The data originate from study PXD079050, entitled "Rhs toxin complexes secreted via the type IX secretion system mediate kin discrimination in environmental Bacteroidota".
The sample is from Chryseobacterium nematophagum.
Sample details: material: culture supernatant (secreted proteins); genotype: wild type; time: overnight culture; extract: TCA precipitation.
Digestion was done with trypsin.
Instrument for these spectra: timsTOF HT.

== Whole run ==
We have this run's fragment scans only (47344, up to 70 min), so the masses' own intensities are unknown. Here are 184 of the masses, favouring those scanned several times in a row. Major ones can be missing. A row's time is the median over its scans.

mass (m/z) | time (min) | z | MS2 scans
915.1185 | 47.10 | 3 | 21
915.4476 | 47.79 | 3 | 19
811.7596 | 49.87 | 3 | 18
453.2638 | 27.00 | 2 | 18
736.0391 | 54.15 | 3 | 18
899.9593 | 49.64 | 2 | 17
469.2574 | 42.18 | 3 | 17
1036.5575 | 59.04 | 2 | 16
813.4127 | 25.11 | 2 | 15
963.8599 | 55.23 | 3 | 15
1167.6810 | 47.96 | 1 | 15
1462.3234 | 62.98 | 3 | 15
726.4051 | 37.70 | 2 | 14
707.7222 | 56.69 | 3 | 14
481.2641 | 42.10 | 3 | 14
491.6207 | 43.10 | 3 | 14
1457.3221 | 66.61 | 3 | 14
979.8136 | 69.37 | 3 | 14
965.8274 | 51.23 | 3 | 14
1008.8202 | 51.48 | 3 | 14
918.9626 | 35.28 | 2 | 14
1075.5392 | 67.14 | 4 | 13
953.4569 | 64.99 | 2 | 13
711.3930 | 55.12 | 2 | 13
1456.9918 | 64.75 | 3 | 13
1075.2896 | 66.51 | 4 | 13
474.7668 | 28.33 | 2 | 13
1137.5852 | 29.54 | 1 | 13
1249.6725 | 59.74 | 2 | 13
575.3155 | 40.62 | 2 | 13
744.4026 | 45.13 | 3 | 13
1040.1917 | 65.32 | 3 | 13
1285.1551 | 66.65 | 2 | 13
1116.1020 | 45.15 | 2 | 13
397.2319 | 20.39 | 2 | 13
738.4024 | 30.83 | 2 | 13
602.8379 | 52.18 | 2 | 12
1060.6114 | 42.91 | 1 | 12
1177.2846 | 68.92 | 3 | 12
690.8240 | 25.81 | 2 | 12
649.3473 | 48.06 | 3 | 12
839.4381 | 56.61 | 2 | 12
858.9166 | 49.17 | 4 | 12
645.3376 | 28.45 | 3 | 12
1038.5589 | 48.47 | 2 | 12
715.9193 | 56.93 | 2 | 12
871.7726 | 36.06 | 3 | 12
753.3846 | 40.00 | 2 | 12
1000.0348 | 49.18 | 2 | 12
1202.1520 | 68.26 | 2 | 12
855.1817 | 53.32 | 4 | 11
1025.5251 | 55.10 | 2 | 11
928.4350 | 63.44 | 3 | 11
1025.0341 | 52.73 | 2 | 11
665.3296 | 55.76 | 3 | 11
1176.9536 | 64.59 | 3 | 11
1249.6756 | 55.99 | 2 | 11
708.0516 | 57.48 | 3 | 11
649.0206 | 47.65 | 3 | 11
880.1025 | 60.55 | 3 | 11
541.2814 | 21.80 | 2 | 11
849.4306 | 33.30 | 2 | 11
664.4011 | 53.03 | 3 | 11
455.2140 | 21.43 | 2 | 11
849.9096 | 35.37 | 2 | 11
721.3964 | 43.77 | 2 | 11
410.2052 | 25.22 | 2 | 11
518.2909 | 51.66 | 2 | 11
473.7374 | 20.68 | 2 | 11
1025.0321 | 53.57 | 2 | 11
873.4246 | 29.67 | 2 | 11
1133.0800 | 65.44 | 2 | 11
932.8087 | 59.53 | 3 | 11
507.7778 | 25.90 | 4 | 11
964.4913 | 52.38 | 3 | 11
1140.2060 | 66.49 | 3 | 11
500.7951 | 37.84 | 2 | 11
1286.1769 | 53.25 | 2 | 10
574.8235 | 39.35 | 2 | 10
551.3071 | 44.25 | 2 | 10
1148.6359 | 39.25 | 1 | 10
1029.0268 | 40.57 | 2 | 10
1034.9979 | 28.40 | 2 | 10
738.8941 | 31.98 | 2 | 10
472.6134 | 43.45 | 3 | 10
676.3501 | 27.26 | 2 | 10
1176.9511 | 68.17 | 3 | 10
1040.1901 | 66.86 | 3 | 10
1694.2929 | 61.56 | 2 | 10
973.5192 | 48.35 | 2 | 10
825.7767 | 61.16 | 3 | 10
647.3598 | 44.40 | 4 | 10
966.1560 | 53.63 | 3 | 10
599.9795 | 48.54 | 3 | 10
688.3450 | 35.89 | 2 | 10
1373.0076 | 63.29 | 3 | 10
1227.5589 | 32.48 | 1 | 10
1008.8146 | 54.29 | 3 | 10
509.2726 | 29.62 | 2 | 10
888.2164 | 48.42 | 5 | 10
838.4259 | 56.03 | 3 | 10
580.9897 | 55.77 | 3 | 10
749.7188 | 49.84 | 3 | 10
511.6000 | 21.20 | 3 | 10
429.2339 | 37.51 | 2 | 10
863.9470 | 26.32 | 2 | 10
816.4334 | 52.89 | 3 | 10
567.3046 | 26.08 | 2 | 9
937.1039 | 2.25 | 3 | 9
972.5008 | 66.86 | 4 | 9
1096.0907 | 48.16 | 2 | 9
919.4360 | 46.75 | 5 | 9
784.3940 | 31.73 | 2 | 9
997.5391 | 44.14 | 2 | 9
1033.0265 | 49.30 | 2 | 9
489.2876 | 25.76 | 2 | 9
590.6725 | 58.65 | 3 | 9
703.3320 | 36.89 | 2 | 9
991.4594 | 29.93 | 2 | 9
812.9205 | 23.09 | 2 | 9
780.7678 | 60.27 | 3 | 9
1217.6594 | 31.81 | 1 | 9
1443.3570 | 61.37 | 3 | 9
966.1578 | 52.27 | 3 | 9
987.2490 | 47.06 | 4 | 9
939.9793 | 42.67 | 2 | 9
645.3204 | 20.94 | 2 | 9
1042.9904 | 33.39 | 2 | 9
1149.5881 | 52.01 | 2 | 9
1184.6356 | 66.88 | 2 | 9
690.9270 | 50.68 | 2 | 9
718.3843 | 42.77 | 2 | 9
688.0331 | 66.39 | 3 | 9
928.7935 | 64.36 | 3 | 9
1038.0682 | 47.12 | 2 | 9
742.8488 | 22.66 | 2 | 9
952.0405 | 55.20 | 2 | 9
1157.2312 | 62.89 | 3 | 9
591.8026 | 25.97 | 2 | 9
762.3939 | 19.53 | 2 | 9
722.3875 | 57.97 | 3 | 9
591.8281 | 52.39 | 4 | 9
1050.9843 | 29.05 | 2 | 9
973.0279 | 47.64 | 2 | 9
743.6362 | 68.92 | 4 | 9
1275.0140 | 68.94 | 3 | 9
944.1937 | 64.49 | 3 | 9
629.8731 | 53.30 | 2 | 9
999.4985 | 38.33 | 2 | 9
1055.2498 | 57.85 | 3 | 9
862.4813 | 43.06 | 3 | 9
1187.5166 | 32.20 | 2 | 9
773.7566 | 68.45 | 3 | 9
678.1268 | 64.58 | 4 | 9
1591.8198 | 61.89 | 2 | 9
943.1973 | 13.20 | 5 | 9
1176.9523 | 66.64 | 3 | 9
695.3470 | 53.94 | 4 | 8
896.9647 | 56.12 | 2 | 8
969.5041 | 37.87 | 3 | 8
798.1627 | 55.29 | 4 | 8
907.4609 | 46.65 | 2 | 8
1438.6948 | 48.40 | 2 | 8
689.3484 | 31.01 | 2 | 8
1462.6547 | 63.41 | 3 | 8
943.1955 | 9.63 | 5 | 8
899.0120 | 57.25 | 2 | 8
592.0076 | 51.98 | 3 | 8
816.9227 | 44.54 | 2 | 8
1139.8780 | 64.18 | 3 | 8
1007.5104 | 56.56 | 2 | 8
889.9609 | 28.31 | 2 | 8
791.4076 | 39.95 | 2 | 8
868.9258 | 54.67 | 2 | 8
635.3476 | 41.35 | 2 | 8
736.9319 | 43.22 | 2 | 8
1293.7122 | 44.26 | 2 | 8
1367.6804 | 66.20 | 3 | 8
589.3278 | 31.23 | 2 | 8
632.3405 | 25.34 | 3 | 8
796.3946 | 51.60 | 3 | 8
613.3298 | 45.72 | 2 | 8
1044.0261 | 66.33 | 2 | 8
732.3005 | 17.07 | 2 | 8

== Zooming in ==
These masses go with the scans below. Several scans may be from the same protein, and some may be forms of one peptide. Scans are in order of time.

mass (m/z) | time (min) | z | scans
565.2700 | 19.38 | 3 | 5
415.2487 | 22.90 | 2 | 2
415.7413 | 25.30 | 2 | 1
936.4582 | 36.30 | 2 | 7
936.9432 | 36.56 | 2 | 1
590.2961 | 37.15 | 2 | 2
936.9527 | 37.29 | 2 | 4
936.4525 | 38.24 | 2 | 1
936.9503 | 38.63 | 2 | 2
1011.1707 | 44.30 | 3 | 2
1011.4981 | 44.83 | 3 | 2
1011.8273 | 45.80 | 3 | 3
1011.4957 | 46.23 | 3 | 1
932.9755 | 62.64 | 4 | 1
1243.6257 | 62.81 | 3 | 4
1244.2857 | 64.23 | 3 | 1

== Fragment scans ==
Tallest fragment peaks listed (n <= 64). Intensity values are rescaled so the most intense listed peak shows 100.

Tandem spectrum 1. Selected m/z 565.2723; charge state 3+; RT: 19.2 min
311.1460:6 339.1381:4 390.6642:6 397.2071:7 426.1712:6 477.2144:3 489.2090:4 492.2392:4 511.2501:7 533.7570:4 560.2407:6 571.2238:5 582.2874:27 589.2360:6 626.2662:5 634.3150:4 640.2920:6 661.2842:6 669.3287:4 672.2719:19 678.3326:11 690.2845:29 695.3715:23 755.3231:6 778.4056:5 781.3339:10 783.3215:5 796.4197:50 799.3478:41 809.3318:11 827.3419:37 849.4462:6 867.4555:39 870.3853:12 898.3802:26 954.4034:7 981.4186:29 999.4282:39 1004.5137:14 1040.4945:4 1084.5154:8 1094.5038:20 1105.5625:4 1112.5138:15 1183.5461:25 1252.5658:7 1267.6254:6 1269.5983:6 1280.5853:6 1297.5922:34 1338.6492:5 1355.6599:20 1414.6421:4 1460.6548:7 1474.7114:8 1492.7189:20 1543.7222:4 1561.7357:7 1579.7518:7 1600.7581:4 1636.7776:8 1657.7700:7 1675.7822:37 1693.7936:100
Putative peptide: GGSHSYTHATIANYSK - very high, 99%
Protein: Right-handed parallel beta-helix repeat-containing protein (D1632_18045, A0A3M7L648)
Assignments:
397.2071  y3
511.2501  y4
582.2874  y5
695.3715  y6
796.4197  y7
867.4555  y8
1004.5137  y9
1105.5625  y10
1355.6599  y12
678.3326  y12++
1492.7189  y13
1579.7518  y14
1636.7776  y15
339.1381  b4
426.1712  b5
589.2360  b6
690.2845  b7
827.3419  b8
898.3802  b9
999.4282  b10
1112.5138  b11
1183.5461  b12
1297.5922  b13
1460.6548  b14
778.4056  y7-H2O
849.4462  y8-H2O
669.3287  y12-H2O++
1474.7114  y13-H2O
1561.7357  y14-H2O
571.2238  b6-H2O
672.2719  b7-H2O
809.3318  b8-H2O
981.4186  b10-H2O
1094.5038  b11-H2O
640.2920  b13-H2O++
311.1460  a4
799.3478  a8
870.3853  a9
1084.5154  a11
1269.5983  a13
1693.7936  precursor
489.2090  int HSYT

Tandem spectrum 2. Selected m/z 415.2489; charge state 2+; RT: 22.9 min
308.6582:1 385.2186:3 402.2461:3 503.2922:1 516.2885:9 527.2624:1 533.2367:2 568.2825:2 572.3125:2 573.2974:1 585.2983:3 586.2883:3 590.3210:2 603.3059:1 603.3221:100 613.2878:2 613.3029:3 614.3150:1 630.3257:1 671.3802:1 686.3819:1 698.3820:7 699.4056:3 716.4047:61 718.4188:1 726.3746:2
Putative peptide: ILSNLNR - very high, 99%
Protein: Right-handed parallel beta-helix repeat-containing protein (D1632_18045, A0A3M7L648)
Assignments:
402.2461  y3
516.2885  y4
603.3221  y5
716.4047  y6
385.2186  y3-NH3
586.2883  y5-NH3
698.3820  y6-H2O

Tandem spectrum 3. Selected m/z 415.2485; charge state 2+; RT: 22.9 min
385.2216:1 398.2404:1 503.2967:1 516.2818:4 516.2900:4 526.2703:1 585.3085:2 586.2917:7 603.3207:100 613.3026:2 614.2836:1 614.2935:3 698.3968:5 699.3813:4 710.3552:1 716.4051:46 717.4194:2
The same precursor as scan 2 and at about the same time. Shared peaks include that scan's y4, y5 and y6.
Putative peptide: ILSNLNR - very high, 99%
Protein: Right-handed parallel beta-helix repeat-containing protein (D1632_18045, A0A3M7L648)
Assignments:
516.2900  y4
603.3207  y5
716.4051  y6
385.2216  y3-NH3
585.3085  y5-H2O
586.2917  y5-NH3
698.3968  y6-H2O
699.3813  y6-NH3

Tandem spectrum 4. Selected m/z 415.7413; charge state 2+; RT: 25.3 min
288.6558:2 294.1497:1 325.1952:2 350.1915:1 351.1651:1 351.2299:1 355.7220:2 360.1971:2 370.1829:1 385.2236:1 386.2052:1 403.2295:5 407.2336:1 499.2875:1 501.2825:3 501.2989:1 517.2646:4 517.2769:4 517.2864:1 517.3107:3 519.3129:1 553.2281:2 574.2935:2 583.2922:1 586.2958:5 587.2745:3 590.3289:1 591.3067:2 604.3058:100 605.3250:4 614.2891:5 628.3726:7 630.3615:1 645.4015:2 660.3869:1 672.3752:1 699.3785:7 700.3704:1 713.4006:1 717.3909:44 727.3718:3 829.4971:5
Relative to scan 2, this peptide measures about 0.98 Da heavier. Shifted by that mass: scan 2's y3 to 403.2295, y4 to 517.2769, y5 to 604.3058, y6 to 717.3909.
Putative peptide: ILSNLN[Deamidated]R - high, 90%
Protein: Right-handed parallel beta-helix repeat-containing protein (D1632_18045, A0A3M7L648)
Assignments:
403.2295  y3
517.2769  y4
604.3058  y5
717.3909  y6
386.2052  y3-NH3
586.2958  y5-H2O
587.2745  y5-NH3
699.3785  y6-H2O
700.3704  y6-NH3
350.1915  y6-H2O++
407.2336  precursor-NH3++

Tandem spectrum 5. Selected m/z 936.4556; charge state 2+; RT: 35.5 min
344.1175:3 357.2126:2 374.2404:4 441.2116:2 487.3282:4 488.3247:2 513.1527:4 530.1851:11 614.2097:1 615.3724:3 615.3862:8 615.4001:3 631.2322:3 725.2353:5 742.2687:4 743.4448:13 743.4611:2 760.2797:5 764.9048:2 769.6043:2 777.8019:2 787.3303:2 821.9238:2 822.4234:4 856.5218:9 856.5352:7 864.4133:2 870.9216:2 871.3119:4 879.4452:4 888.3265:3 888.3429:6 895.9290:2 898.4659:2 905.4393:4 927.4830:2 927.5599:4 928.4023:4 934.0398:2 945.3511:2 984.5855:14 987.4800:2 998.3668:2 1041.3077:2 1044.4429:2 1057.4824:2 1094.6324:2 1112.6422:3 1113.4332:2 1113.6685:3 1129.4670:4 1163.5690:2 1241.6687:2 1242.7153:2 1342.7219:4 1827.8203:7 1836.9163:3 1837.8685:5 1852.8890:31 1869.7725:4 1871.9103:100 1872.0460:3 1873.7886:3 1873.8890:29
Putative peptide: NDNGQ[Deamidated]TEQGALQQLNIK - moderate, 65%; or NDN[Deamidated]GQTEQGALQQLNIK - very low, 25%
Positional isomers that this scan does not fully resolve.
Protein: Right-handed parallel beta-helix repeat-containing protein (D1632_18045, A0A3M7L648)
Assignments (best match):
374.2404  y3
487.3282  y4
615.3862  y5
743.4448  y6
856.5218  y7
927.5599  y8
984.5855  y9
1112.6422  y10
1241.6687  y11
1342.7219  y12
764.9048  y14++
821.9238  y15++
879.4452  y16++
344.1175  b3
530.1851  b5
631.2322  b6
760.2797  b7
888.3265  b8
945.3511  b9
1129.4670  b11
357.2126  y3-NH3
870.9216  y16-NH3++
513.1527  b5-NH3
614.2097  b6-NH3
742.2687  b7-H2O
871.3119  b8-NH3
998.3668  b10-H2O
1871.9103  precursor

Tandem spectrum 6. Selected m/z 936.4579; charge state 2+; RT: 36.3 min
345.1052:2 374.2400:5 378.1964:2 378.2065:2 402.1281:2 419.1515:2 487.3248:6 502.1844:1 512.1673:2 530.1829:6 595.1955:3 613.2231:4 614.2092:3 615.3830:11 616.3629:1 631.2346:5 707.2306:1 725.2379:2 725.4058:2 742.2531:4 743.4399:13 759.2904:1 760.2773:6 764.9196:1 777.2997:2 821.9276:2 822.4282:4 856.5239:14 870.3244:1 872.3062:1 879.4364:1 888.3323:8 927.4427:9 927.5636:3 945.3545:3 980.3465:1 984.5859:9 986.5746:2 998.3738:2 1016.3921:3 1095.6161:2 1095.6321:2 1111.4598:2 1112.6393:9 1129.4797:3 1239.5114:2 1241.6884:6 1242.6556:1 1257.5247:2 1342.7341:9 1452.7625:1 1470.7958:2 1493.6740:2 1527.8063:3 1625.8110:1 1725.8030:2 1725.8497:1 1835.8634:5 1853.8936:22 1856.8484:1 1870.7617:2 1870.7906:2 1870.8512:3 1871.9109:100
Putative peptide: NDN[Deamidated]GQTEQGALQQLNIK - high, 85%; or N[Deamidated]DNGQTEQGALQQLNIK - very low, 15%
Positional isomers that this scan does not fully resolve.
Protein: Right-handed parallel beta-helix repeat-containing protein (D1632_18045, A0A3M7L648)
Assignments (best match):
374.2400  y3
487.3248  y4
615.3830  y5
743.4399  y6
856.5239  y7
927.5636  y8
984.5859  y9
1112.6393  y10
1241.6884  y11
1342.7341  y12
1470.7958  y13
1527.8063  y14
821.9276  y15++
879.4364  y16++
345.1052  b3
402.1281  b4
530.1829  b5
631.2346  b6
760.2773  b7
888.3323  b8
945.3545  b9
1016.3921  b10
1129.4797  b11
1257.5247  b12
1725.8030  b16
1095.6161  y10-NH3
1452.7625  y13-H2O
1625.8110  y15-NH3
512.1673  b5-H2O
613.2231  b6-H2O
614.2092  b6-NH3
870.3244  b8-H2O
998.3738  b10-H2O
1111.4598  b11-H2O
1239.5114  b12-H2O
927.4427  precursor-H2O++
1871.9109  precursor

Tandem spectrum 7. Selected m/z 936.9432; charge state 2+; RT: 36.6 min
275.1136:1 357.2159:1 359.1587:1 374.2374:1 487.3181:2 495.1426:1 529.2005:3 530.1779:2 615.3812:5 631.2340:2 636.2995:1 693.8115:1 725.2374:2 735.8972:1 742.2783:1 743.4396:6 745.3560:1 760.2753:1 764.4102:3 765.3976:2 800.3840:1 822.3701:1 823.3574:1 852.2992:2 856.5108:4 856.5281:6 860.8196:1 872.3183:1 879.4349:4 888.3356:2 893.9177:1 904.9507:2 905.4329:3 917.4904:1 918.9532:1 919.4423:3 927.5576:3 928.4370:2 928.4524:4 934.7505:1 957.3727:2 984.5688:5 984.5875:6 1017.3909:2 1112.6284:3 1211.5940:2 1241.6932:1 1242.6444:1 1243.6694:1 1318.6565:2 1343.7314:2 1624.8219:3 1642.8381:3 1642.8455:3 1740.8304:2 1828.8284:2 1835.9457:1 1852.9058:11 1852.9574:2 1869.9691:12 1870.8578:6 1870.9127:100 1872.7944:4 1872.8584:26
Putative peptide: N[Deamidated]DNGQTEQGALQQLNIK picked at isotope +1 - high, 85%; or anything else - very low, 15%
Protein: Right-handed parallel beta-helix repeat-containing protein (D1632_18045, A0A3M7L648)
Assignments:
374.2374  y3
487.3181  y4
615.3812  y5
743.4396  y6
856.5281  y7
927.5576  y8
984.5875  y9
1112.6284  y10
1241.6932  y11
735.8972  y13++
764.4102  y14++
530.1779  b5
631.2340  b6
760.2753  b7
888.3356  b8
357.2159  y3-NH3
1624.8219  y15-NH3
742.2783  b7-H2O

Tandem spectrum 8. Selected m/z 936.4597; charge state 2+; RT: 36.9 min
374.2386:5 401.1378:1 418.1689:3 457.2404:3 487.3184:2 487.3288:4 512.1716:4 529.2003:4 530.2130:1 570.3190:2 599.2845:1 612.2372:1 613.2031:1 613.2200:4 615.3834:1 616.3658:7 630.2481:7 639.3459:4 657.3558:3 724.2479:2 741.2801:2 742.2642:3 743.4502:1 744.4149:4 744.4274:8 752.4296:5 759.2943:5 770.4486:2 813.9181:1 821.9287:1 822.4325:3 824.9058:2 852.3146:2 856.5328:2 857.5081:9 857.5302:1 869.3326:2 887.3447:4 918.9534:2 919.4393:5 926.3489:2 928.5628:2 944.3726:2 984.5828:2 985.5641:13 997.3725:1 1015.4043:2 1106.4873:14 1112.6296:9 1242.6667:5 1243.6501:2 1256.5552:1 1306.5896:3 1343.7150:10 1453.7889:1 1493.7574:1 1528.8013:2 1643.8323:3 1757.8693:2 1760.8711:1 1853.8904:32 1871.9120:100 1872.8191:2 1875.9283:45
Same precursor as scan 6. A modification may sit on another residue here, which would move the fragments between the two sites. Recurring here: that scan's y3, y4 and y15++.
Putative peptide: NDNGQTEQGALQQ[Deamidated]LNIK - high, 85%; or NDNGQTEQGALQ[Deamidated]QLNIK - very low, 15%
Positional isomers that this scan does not fully resolve.
Protein: Right-handed parallel beta-helix repeat-containing protein (D1632_18045, A0A3M7L648)
Assignments (best match):
374.2386  y3
487.3288  y4
616.3658  y5
744.4274  y6
857.5081  y7
928.5628  y8
985.5641  y9
1242.6667  y11
1343.7150  y12
1528.8013  y14
821.9287  y15++
1757.8693  y16
401.1378  b4
529.2003  b5
630.2481  b6
759.2943  b7
887.3447  b8
944.3726  b9
1015.4043  b10
1256.5552  b12
1453.7889  y13-H2O
512.1716  b5-NH3
612.2372  b6-H2O
613.2200  b6-NH3
741.2801  b7-H2O
742.2642  b7-NH3
869.3326  b8-H2O
926.3489  b9-H2O
1871.9120  precursor
822.4325  y15++ iso1

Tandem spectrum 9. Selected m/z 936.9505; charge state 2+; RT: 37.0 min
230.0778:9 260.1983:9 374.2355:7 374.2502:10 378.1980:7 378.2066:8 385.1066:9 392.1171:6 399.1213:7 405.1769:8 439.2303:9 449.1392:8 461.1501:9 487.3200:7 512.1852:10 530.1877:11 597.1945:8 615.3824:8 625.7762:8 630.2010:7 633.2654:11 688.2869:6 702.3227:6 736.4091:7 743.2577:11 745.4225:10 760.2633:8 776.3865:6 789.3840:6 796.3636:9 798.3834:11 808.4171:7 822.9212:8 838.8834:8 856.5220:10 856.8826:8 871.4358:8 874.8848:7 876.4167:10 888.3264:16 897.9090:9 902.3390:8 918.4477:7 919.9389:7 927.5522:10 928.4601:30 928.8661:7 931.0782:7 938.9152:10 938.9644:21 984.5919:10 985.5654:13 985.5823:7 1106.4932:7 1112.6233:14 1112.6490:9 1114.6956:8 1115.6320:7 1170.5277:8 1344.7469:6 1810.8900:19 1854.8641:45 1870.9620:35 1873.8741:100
Putative peptide: NDN[Deamidated]GQTEQGALQQLNIK picked at isotope +1 - low, 60%; or NDN[Deamidated]GQ[Deamidated]TEQGALQQLNIK - very low, 10%; or anything else - very low, 30%
The extra dalton could be deamidation or an isotope peak.
Protein: Right-handed parallel beta-helix repeat-containing protein (D1632_18045, A0A3M7L648), if the peptide is right
Assignments (best match):
260.1983  y2
374.2355  y3
487.3200  y4
615.3824  y5
856.5220  y7
927.5522  y8
984.5919  y9
1112.6490  y10
230.0778  b2
530.1877  b5
760.2633  b7
888.3264  b8
385.1066  b4-NH3
743.2577  b7-NH3

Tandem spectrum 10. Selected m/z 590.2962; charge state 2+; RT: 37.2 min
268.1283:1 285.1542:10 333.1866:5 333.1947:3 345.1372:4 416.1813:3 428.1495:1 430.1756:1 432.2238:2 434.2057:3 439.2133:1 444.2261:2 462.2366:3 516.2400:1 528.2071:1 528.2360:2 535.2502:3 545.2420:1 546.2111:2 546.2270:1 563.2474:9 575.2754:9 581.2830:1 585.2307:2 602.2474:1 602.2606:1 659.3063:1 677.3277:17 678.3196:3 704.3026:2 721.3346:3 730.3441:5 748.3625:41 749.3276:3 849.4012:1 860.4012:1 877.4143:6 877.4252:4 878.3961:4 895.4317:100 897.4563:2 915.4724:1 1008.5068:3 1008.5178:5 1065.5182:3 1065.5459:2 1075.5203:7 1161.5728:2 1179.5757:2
Putative peptide: NGIFATNEWK - very high, 99%
Protein: Right-handed parallel beta-helix repeat-containing protein (D1632_18045, A0A3M7L648)
Assignments:
333.1947  y2
462.2366  y3
677.3277  y5
748.3625  y6
895.4317  y7
1008.5178  y8
1065.5459  y9
285.1542  b3
432.2238  b4
444.2261  y3-H2O
659.3063  y5-H2O
730.3441  y6-H2O
877.4252  y7-H2O
878.3961  y7-NH3
439.2133  y7-H2O++
268.1283  b3-NH3
581.2830  precursor-H2O++
1179.5757  precursor
416.1813  int ATNE
430.1756  int NEW
434.2057  int FATN

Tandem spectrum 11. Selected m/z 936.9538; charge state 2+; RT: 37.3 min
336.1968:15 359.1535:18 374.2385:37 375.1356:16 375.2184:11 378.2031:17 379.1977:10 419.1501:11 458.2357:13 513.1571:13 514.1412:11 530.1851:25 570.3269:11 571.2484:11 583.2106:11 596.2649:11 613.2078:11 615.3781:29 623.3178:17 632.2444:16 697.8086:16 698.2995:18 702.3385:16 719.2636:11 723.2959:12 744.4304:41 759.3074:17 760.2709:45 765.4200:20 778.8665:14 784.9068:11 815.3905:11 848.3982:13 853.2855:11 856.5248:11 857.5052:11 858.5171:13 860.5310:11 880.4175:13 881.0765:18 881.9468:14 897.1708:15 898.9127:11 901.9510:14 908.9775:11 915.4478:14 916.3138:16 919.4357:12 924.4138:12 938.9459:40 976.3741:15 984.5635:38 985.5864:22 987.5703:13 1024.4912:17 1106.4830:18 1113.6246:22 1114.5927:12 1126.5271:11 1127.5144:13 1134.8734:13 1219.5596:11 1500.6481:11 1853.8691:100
Against scan 8, this peptide measures about 0.99 Da heavier. Recurring here: that scan's y3, y6 and y7. Moved by the same mass: scan 8's b5 to 530.1851, b7 to 760.2709.
Putative peptide: NDN[Deamidated]GQTEQGALQ[Deamidated]QLNIK - low, 55%; or NDNGQ[Deamidated]TEQGALQ[Deamidated]QLNIK - very low, 20%; or anything else - very low, 25%
Positional isomers that this scan does not fully resolve.
Protein: Right-handed parallel beta-helix repeat-containing protein (D1632_18045, A0A3M7L648), if the peptide is right
Assignments (best match):
374.2385  y3
615.3781  y5
744.4304  y6
857.5052  y7
1113.6246  y10
530.1851  b5
760.2709  b7
513.1571  b5-NH3
359.1535  int QTE

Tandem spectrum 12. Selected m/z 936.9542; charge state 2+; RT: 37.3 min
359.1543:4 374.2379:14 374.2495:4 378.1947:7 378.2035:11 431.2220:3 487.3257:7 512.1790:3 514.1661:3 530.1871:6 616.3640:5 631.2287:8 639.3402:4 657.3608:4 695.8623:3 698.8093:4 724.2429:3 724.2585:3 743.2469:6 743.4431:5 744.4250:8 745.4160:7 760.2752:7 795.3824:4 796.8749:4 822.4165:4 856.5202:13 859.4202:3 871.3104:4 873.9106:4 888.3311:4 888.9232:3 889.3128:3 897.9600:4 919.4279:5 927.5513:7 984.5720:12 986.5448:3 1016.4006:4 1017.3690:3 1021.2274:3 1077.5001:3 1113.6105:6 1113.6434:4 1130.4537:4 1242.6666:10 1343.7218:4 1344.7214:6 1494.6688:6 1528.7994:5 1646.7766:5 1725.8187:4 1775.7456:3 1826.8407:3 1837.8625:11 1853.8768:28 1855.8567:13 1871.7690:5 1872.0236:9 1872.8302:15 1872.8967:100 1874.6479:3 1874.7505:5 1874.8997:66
Compared with scan 8, the neutral mass is about 0.99 Da heavier. Shared peaks include scan 8's y3, y4, y11, y12 and y14. Shifted by that mass, divided by the ion's charge: scan 8's b5 to 530.1871, b6 to 631.2287, b7 to 760.2752, y15++ to 822.4165.
Putative peptide: NDN[Deamidated]GQTEQ[Deamidated]GALQQLNIK - moderate, 80%; or N[Deamidated]DNGQTEQ[Deamidated]GALQQLNIK - very low, 10%; or NDNGQ[Deamidated]TEQ[Deamidated]GALQQLNIK - very low, 5%
Positional isomers that this scan does not fully resolve.
Protein: Right-handed parallel beta-helix repeat-containing protein (D1632_18045, A0A3M7L648)
Assignments (best match):
374.2379  y3
487.3257  y4
743.4431  y6
856.5202  y7
927.5513  y8
984.5720  y9
1113.6105  y10
1242.6666  y11
1343.7218  y12
1528.7994  y14
822.4165  y15++
530.1871  b5
631.2287  b6
760.2752  b7
889.3128  b8
1017.3690  b10
1130.4537  b11
512.1790  b5-H2O
743.2469  b7-NH3
871.3104  b8-H2O
1872.8967  precursor
359.1543  int QTE

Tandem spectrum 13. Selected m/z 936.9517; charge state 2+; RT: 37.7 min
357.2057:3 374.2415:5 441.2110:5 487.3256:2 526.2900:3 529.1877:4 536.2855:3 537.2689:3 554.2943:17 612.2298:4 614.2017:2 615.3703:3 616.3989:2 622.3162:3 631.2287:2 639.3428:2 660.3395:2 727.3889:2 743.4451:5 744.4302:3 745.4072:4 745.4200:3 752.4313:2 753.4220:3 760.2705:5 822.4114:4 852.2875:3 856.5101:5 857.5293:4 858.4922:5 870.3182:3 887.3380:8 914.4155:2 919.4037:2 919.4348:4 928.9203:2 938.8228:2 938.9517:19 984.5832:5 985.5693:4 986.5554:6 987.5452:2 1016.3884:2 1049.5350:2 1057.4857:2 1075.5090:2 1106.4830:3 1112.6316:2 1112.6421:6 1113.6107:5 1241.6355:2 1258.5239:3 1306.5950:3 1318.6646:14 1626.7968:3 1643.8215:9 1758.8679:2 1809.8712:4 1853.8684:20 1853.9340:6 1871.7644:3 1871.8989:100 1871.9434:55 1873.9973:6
Putative peptide: NDN[Deamidated]GQTEQGALQ[Deamidated]QLNIK - low, 40%; or NDN[Deamidated]GQTEQ[Deamidated]GALQQLNIK - very low, 25%; or NDNGQ[Deamidated]TEQGALQ[Deamidated]QLNIK - very low, 10%; or NDNGQ[Deamidated]TEQ[Deamidated]GALQQLNIK - very low, 5%; or anything else - very low, 20%
Positional isomers that this scan does not fully resolve.
Protein: Right-handed parallel beta-helix repeat-containing protein (D1632_18045, A0A3M7L648), if the peptide is right
Assignments (best match):
374.2415  y3
487.3256  y4
615.3703  y5
744.4302  y6
985.5693  y9
1113.6107  y10
1643.8215  y15
822.4114  y15++
1758.8679  y16
631.2287  b6
760.2705  b7
1016.3884  b10
1258.5239  b12
727.3889  y6-NH3
1626.7968  y15-NH3
614.2017  b6-NH3
870.3182  b8-H2O

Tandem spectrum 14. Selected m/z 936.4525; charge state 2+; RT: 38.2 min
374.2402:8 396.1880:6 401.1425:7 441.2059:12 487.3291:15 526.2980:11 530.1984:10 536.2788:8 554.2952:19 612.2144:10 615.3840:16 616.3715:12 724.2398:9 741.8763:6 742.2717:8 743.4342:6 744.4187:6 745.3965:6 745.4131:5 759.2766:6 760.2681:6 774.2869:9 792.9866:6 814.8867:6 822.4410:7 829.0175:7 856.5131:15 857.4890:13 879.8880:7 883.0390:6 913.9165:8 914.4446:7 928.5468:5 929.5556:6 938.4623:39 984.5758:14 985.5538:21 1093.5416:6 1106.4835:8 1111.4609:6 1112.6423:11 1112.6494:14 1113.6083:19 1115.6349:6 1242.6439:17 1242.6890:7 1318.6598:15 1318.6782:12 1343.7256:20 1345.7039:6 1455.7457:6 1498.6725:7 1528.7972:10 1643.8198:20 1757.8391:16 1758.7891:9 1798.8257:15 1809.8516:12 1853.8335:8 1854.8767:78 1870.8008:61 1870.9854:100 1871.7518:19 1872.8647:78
Putative peptide: NDNGQTEQ[Deamidated]GALQQLNIK - low, 40%; or NDNGQTEQGALQ[Deamidated]QLNIK - very low, 30%; or NDNGQTEQGALQQ[Deamidated]LNIK - very low, 10%; or NDNGQ[Deamidated]TEQGALQQLNIK - very low, 5%
Positional isomers that this scan does not fully resolve.
Protein: Right-handed parallel beta-helix repeat-containing protein (D1632_18045, A0A3M7L648)
Assignments (best match):
374.2402  y3
487.3291  y4
615.3840  y5
743.4342  y6
856.5131  y7
984.5758  y9
1113.6083  y10
1242.6890  y11
1343.7256  y12
1528.7972  y14
1757.8391  y16
401.1425  b4
759.2766  b7
1498.6725  b14
742.2717  b7-NH3
1111.4609  b11-H2O

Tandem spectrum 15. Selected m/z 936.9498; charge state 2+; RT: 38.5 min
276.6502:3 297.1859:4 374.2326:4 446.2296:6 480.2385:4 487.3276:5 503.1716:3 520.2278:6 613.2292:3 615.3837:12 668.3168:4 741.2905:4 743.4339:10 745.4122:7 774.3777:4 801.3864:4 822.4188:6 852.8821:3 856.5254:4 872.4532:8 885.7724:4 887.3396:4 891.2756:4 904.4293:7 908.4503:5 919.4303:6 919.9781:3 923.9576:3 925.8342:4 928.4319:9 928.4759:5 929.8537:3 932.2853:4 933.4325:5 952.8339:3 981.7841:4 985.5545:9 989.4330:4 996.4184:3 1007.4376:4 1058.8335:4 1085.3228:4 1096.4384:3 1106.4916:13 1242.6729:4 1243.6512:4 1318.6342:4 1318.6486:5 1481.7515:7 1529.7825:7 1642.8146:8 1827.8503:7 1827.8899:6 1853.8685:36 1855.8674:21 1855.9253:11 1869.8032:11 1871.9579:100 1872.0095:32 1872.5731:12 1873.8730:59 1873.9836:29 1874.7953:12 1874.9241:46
Putative peptide: NDNGQ[Deamidated]TEQ[Deamidated]GALQQLNIK - low, 50%; or NDN[Deamidated]GQTEQ[Deamidated]GALQQLNIK - very low, 10%; or anything else - low, 40%
Positional isomers that this scan does not fully resolve.
Protein: Right-handed parallel beta-helix repeat-containing protein (D1632_18045, A0A3M7L648), if the peptide is right
Assignments (best match):
487.3276  y4
615.3837  y5
743.4339  y6
856.5254  y7
1242.6729  y11
1529.7825  y14
822.4188  y15++
613.2292  b6-H2O
928.4319  precursor-NH3++

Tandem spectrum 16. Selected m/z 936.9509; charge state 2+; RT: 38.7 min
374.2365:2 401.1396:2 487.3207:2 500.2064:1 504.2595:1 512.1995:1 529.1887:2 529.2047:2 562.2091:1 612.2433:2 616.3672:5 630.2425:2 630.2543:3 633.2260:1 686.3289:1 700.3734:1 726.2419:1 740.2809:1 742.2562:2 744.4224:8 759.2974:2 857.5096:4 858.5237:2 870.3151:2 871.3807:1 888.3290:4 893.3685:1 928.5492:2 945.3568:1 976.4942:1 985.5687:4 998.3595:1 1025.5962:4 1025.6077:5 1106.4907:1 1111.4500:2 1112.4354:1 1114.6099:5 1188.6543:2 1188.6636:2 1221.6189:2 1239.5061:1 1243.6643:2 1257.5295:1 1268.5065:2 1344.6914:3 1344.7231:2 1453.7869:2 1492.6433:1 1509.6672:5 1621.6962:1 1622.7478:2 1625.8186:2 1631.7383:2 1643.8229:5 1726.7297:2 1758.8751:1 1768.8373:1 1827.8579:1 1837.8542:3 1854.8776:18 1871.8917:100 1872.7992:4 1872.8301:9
Compared with scan 8, this peptide measures about 0.98 Da heavier. Shared peaks include that scan's b7, y3, y4, y5, y6, y7, y8 and y9. Moved by the same mass: scan 8's b8 to 888.3290, b9 to 945.3568, b12 to 1257.5295, y11 to 1243.6643, y12 to 1344.6914.
Putative peptide: NDNGQTEQ[Deamidated]GALQQ[Deamidated]LNIK - very high, 98%
Protein: Right-handed parallel beta-helix repeat-containing protein (D1632_18045, A0A3M7L648)
Assignments:
374.2365  y3
487.3207  y4
616.3672  y5
744.4224  y6
857.5096  y7
928.5492  y8
985.5687  y9
1114.6099  y10
1243.6643  y11
1344.6914  y12
1643.8229  y15
1758.8751  y16
401.1396  b4
529.2047  b5
630.2425  b6
759.2974  b7
888.3290  b8
945.3568  b9
1257.5295  b12
1625.8186  y15-H2O
612.2433  b6-H2O
742.2562  b7-NH3
870.3151  b8-H2O
1111.4500  b11-H2O
1112.4354  b11-NH3
1239.5061  b12-H2O

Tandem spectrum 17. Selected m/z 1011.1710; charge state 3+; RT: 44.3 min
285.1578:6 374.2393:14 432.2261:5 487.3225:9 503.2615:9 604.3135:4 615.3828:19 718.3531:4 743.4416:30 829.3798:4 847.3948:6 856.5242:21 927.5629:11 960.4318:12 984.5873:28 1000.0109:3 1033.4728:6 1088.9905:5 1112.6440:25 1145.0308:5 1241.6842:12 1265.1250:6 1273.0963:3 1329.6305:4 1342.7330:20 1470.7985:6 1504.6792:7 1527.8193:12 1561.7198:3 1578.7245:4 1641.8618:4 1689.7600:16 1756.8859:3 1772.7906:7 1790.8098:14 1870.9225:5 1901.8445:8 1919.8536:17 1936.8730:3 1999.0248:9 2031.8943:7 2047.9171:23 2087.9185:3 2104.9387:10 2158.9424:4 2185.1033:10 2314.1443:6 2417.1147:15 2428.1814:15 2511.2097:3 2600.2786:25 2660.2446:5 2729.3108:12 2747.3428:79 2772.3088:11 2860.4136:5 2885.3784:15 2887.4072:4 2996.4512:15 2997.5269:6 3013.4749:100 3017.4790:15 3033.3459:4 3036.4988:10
Compared with scan 10, the neutral mass is about 1851.91 Da heavier. Shared peaks include that scan's b3 and b4. Shifted by that mass: that scan's y2 to 2185.1033 (y19 here), y3 to 2314.1443 (y20 here), y6 to 2600.2786 (y23 here), y7 to 2747.3428 (y24 here), y8 to 2860.4136 (y25 here).
Putative peptide: NGIFATNEWKNDNGQTEQGALQQLNIK - very high, 99%
Protein: Right-handed parallel beta-helix repeat-containing protein (D1632_18045, A0A3M7L648)
Assignments:
374.2393  y3
487.3225  y4
615.3828  y5
743.4416  y6
856.5242  y7
927.5629  y8
984.5873  y9
1112.6440  y10
1241.6842  y11
1342.7330  y12
1470.7985  y13
1527.8193  y14
1641.8618  y15
1756.8859  y16
1870.9225  y17
1999.0248  y18
1000.0109  y18++
2185.1033  y19
2314.1443  y20
2428.1814  y21
1265.1250  y22++
2600.2786  y23
2747.3428  y24
2860.4136  y25
285.1578  b3
432.2261  b4
503.2615  b5
604.3135  b6
718.3531  b7
847.3948  b8
1033.4728  b9
1504.6792  b13
1561.7198  b14
1689.7600  b15
1790.8098  b16
1919.8536  b17
960.4318  b17++
2047.9171  b18
2104.9387  b19
1145.0308  b21++
2417.1147  b22
1273.0963  b23++
1329.6305  b24++
2772.3088  b25
2885.3784  b26
2511.2097  y22-H2O
2729.3108  y24-H2O
829.3798  b8-H2O
1772.7906  b16-H2O
1901.8445  b17-H2O
2087.9185  b19-NH3
2158.9424  b20-NH3

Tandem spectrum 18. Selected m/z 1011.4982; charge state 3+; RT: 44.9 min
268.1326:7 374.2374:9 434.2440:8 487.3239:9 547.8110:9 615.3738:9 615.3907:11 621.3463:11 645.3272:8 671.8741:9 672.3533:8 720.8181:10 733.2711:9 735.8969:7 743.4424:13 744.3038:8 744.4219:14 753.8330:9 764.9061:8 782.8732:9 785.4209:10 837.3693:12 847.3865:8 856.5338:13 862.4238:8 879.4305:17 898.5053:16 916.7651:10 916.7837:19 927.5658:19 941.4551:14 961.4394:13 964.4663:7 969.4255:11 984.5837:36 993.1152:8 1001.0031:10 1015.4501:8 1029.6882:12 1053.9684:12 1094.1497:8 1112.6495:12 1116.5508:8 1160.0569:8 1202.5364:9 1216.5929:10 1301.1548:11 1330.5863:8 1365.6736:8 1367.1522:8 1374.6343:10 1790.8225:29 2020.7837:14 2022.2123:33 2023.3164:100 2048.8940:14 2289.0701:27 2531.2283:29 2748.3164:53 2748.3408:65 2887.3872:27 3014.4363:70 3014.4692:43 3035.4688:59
Putative peptide: NGIFATNEWKNDNGQTEQGALQQLNIK picked at isotope +1 - very low, 30%; or NGIFATNEWKNDN[Deamidated]GQTEQGALQQLNIK - very low, 30%; or NGIFATNEWKNDNGQ[Deamidated]TEQGALQQLNIK - very low, 15%; or N[Deamidated]GIFATNEWKNDNGQTEQGALQQLNIK - very low, 5%; or anything else - very low, 20%
Protein: Right-handed parallel beta-helix repeat-containing protein (D1632_18045, A0A3M7L648), if the peptide is right
Assignments (best match):
374.2374  y3
487.3239  y4
615.3907  y5
743.4424  y6
856.5338  y7
927.5658  y8
984.5837  y9
1112.6495  y10
621.3463  y11++
671.8741  y12++
735.8969  y13++
847.3865  b8
1790.8225  b16
2289.0701  b21
1365.6736  y24-NH3++
268.1326  b3-NH3
1015.4501  b9-H2O

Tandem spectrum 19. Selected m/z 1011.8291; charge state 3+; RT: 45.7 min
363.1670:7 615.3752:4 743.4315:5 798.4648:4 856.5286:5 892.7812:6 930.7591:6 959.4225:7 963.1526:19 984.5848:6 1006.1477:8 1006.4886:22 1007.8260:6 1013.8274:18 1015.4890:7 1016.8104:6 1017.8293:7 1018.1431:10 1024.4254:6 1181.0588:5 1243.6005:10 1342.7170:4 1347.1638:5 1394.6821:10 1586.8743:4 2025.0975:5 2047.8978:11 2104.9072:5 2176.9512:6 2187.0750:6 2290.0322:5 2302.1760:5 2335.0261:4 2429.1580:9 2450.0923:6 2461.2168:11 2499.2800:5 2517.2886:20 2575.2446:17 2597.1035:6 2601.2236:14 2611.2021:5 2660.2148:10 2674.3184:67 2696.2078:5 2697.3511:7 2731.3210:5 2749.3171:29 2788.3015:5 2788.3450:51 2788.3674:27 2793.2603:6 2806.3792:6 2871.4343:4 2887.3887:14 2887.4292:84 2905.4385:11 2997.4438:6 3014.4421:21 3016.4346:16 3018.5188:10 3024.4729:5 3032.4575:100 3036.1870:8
Putative peptide: NGIFATNEWKNDN[Deamidated]GQTEQGALQQLNIK picked at isotope +1 - low, 55%; or NGIFATNEWKNDN[Deamidated]GQ[Deamidated]TEQGALQQLNIK - very low, 5%; or N[Deamidated]GIFATNEWKNDN[Deamidated]GQTEQGALQQLNIK - very low, 5%; or anything else - very low, 35%
Protein: Right-handed parallel beta-helix repeat-containing protein (D1632_18045, A0A3M7L648), if the peptide is right
Assignments (best match):
615.3752  y5
743.4315  y6
856.5286  y7
984.5848  y9
1342.7170  y12
2429.1580  y21
2601.2236  y23
2176.9512  b20
2290.0322  b21
2731.3210  y24-NH3
3032.4575  precursor

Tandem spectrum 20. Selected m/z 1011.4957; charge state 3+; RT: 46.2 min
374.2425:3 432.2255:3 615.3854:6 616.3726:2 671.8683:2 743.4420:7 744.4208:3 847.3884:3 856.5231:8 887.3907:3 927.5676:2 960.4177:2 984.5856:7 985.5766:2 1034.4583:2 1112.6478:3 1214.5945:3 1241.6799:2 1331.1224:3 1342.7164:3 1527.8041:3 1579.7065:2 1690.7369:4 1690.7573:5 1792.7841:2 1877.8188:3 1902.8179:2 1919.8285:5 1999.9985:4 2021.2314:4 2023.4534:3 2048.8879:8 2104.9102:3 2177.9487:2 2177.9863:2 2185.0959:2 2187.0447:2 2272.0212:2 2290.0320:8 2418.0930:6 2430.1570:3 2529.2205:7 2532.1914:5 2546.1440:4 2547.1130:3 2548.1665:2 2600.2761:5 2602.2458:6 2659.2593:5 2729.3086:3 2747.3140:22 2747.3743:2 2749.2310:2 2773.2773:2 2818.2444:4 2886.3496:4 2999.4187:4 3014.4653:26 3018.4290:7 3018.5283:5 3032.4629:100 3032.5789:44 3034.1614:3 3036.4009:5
Relative to scan 17, this peptide measures about 0.97 Da heavier. Recurring here: that scan's y9, y10, y11, y12, y14, y19, y23 and y24. Moved by the same mass: that scan's b9 to 1034.4583, b15 to 1690.7369, b18 to 2048.8879, b22 to 2418.0930, b25 to 2773.2773.
Putative peptide: N[Deamidated]GIFATNEWKNDNGQTEQGALQQLNIK - moderate, 80%; or NGIFATNEWKNDNGQTEQGALQQLNIK picked at isotope +1 - very low, 10%
The extra dalton could be deamidation or an isotope peak.
Protein: Right-handed parallel beta-helix repeat-containing protein (D1632_18045, A0A3M7L648)
Assignments (best match):
374.2425  y3
615.3854  y5
743.4420  y6
856.5231  y7
927.5676  y8
984.5856  y9
1112.6478  y10
1241.6799  y11
1342.7164  y12
671.8683  y12++
1527.8041  y14
2185.0959  y19
1214.5945  y21++
2529.2205  y22
2600.2761  y23
2747.3140  y24
1034.4583  b9
1690.7369  b15
2048.8879  b18
2290.0320  b21
2418.0930  b22
2546.1440  b23
2659.2593  b24
2773.2773  b25
2886.3496  b26
2729.3086  y24-H2O
887.3907  b16-H2O++
1902.8179  b17-H2O
2272.0212  b21-H2O
3032.4629  precursor

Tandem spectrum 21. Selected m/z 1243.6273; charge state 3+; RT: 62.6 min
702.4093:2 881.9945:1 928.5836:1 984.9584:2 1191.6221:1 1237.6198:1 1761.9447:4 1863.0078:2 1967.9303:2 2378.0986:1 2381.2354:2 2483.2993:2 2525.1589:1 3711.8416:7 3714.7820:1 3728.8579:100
Putative peptide: NSIVYSDRENAVNFEQTPGQQFEFLIQNSLLK - very low, 30%; or NSIIYSDRDNAVNFEQTPGQQFEFLIQNSLLK - very low, 30%; or anything else - low, 40%
More than one peptide fits the precursor and some of the fragments.
Protein: Right-handed parallel beta-helix repeat-containing protein (D1632_18045, A0A3M7L648), if the peptide is right
Assignments (best match):
702.4093  y6
928.5836  y8
1761.9447  y15
1863.0078  y16
2381.2354  y20
1967.9303  b17
2378.0986  b21
2525.1589  b22
1237.6198  precursor-H2O+++
3728.8579  precursor

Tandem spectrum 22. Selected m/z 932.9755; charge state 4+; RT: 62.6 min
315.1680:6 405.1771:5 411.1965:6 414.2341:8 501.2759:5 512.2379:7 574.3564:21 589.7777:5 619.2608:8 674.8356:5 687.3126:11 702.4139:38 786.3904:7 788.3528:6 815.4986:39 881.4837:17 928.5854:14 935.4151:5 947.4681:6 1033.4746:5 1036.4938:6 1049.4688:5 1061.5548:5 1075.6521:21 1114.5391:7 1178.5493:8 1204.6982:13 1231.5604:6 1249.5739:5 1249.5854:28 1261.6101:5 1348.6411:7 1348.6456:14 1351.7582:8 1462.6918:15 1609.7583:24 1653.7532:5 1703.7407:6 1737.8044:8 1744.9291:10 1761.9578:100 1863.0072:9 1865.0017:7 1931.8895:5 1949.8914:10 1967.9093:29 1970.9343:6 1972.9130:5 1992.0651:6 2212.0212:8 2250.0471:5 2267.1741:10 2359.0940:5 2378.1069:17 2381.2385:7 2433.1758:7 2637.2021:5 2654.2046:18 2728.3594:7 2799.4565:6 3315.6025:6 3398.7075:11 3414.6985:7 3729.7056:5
Putative peptide: NSIVYSDRENAVNFEQTPGQQFEFLIQNSLLK - high, 90%; or NSIIYSDRDNAVNFEQTPGQQFEFLIQNSLLK - very low, 5%
More than one peptide fits the precursor and some of the fragments.
Protein: Right-handed parallel beta-helix repeat-containing protein (D1632_18045, A0A3M7L648)
Assignments (best match):
574.3564  y5
702.4139  y6
815.4986  y7
928.5854  y8
1075.6521  y9
1204.6982  y10
1351.7582  y11
1761.9578  y15
881.4837  y15++
1863.0072  y16
2267.1741  y19
2381.2385  y20
3315.6025  y28
3414.6985  y29
315.1680  b3
414.2341  b4
1178.5493  b10
589.7777  b10++
1249.5854  b11
1348.6456  b12
674.8356  b12++
1462.6918  b13
1609.7583  b14
1967.9093  b17
2250.0471  b20
2378.1069  b21
2654.2046  b23
1744.9291  y15-NH3
1231.5604  b11-H2O
1949.8914  b17-H2O
2637.2021  b23-NH3
405.1771  int FEQ
411.1965  int PGQQ
687.3126  int PGQQFE

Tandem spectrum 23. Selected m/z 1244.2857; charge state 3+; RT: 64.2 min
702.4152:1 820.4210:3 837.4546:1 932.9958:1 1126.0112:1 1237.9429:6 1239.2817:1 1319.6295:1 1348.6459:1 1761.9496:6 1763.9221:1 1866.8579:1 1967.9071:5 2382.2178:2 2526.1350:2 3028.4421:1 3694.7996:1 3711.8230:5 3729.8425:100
Putative peptide: NSIVYSDRENAVNFEQTPGQ[Deamidated]Q[Deamidated]FEFLIQNSLLK - very low, 25%; or NSIVYSDRENAVNFEQTPGQ[Deamidated]QFEFLIQNSLLK picked at isotope +1 - very low, 25%; or anything else - low, 50%
Protein: Right-handed parallel beta-helix repeat-containing protein (D1632_18045, A0A3M7L648), if the peptide is right
Assignments (best match):
702.4152  y6
1763.9221  y15
932.9958  y16++
1348.6459  b12
1866.8579  b16
1967.9071  b17
1126.0112  b20++

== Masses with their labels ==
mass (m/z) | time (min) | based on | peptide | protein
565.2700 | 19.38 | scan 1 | GGSHSYTHATIANYSK | Right-handed parallel beta-helix repeat-containing protein (A0A3M7L648)
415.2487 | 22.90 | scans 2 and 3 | ILSNLNR | Right-handed parallel beta-helix repeat-containing protein (A0A3M7L648)
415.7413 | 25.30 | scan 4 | ILSNLN[Deamidated]R | Right-handed parallel beta-helix repeat-containing protein (A0A3M7L648)
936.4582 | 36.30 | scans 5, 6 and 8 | NDNGQTEQGALQQ[Deamidated]LNIK (site uncertain) | Right-handed parallel beta-helix repeat-containing protein (A0A3M7L648)
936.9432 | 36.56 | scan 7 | N[Deamidated]DNGQTEQGALQQLNIK picked at isotope +1 | Right-handed parallel beta-helix repeat-containing protein (A0A3M7L648)
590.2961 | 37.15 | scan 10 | NGIFATNEWK | Right-handed parallel beta-helix repeat-containing protein (A0A3M7L648)
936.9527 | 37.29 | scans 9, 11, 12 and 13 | NDN[Deamidated]GQTEQ[Deamidated]GALQQLNIK (site uncertain) | Right-handed parallel beta-helix repeat-containing protein (A0A3M7L648)
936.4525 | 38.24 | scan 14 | NDNGQTEQ[Deamidated]GALQQLNIK (site uncertain) | Right-handed parallel beta-helix repeat-containing protein (A0A3M7L648)
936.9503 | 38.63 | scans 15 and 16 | NDNGQTEQ[Deamidated]GALQQ[Deamidated]LNIK | Right-handed parallel beta-helix repeat-containing protein (A0A3M7L648)
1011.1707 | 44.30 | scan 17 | NGIFATNEWKNDNGQTEQGALQQLNIK | Right-handed parallel beta-helix repeat-containing protein (A0A3M7L648)
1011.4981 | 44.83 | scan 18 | NGIFATNEWKNDNGQTEQGALQQLNIK picked at isotope +1 (only a guess) | Right-handed parallel beta-helix repeat-containing protein (A0A3M7L648), if the peptide is right
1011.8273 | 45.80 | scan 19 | NGIFATNEWKNDN[Deamidated]GQTEQGALQQLNIK picked at isotope +1 (uncertain) | Right-handed parallel beta-helix repeat-containing protein (A0A3M7L648), if the peptide is right
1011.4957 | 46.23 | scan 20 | N[Deamidated]GIFATNEWKNDNGQTEQGALQQLNIK (uncertain) | Right-handed parallel beta-helix repeat-containing protein (A0A3M7L648)
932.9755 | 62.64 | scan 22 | NSIVYSDRENAVNFEQTPGQQFEFLIQNSLLK | Right-handed parallel beta-helix repeat-containing protein (A0A3M7L648)
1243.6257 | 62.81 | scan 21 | NSIVYSDRENAVNFEQTPGQQFEFLIQNSLLK (only a guess) | Right-handed parallel beta-helix repeat-containing protein (A0A3M7L648), if the peptide is right
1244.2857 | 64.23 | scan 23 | NSIVYSDRENAVNFEQTPGQ[Deamidated]Q[Deamidated]FEFLIQNSLLK (only a guess) | Right-handed parallel beta-helix repeat-containing protein (A0A3M7L648), if the peptide is right

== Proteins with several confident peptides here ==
- Scans 1, 2, 3, 4, 5, 6, 7, 8, 10, 12, 14, 16, 17, 20 and 22: 6 peptides of Right-handed parallel beta-helix repeat-containing protein (D1632_18045, A0A3M7L648). These scans cover residues 311-392 of its 469 residues. Scans 9, 11, 13, 15, 18, 19, 21 and 23 may belong here too.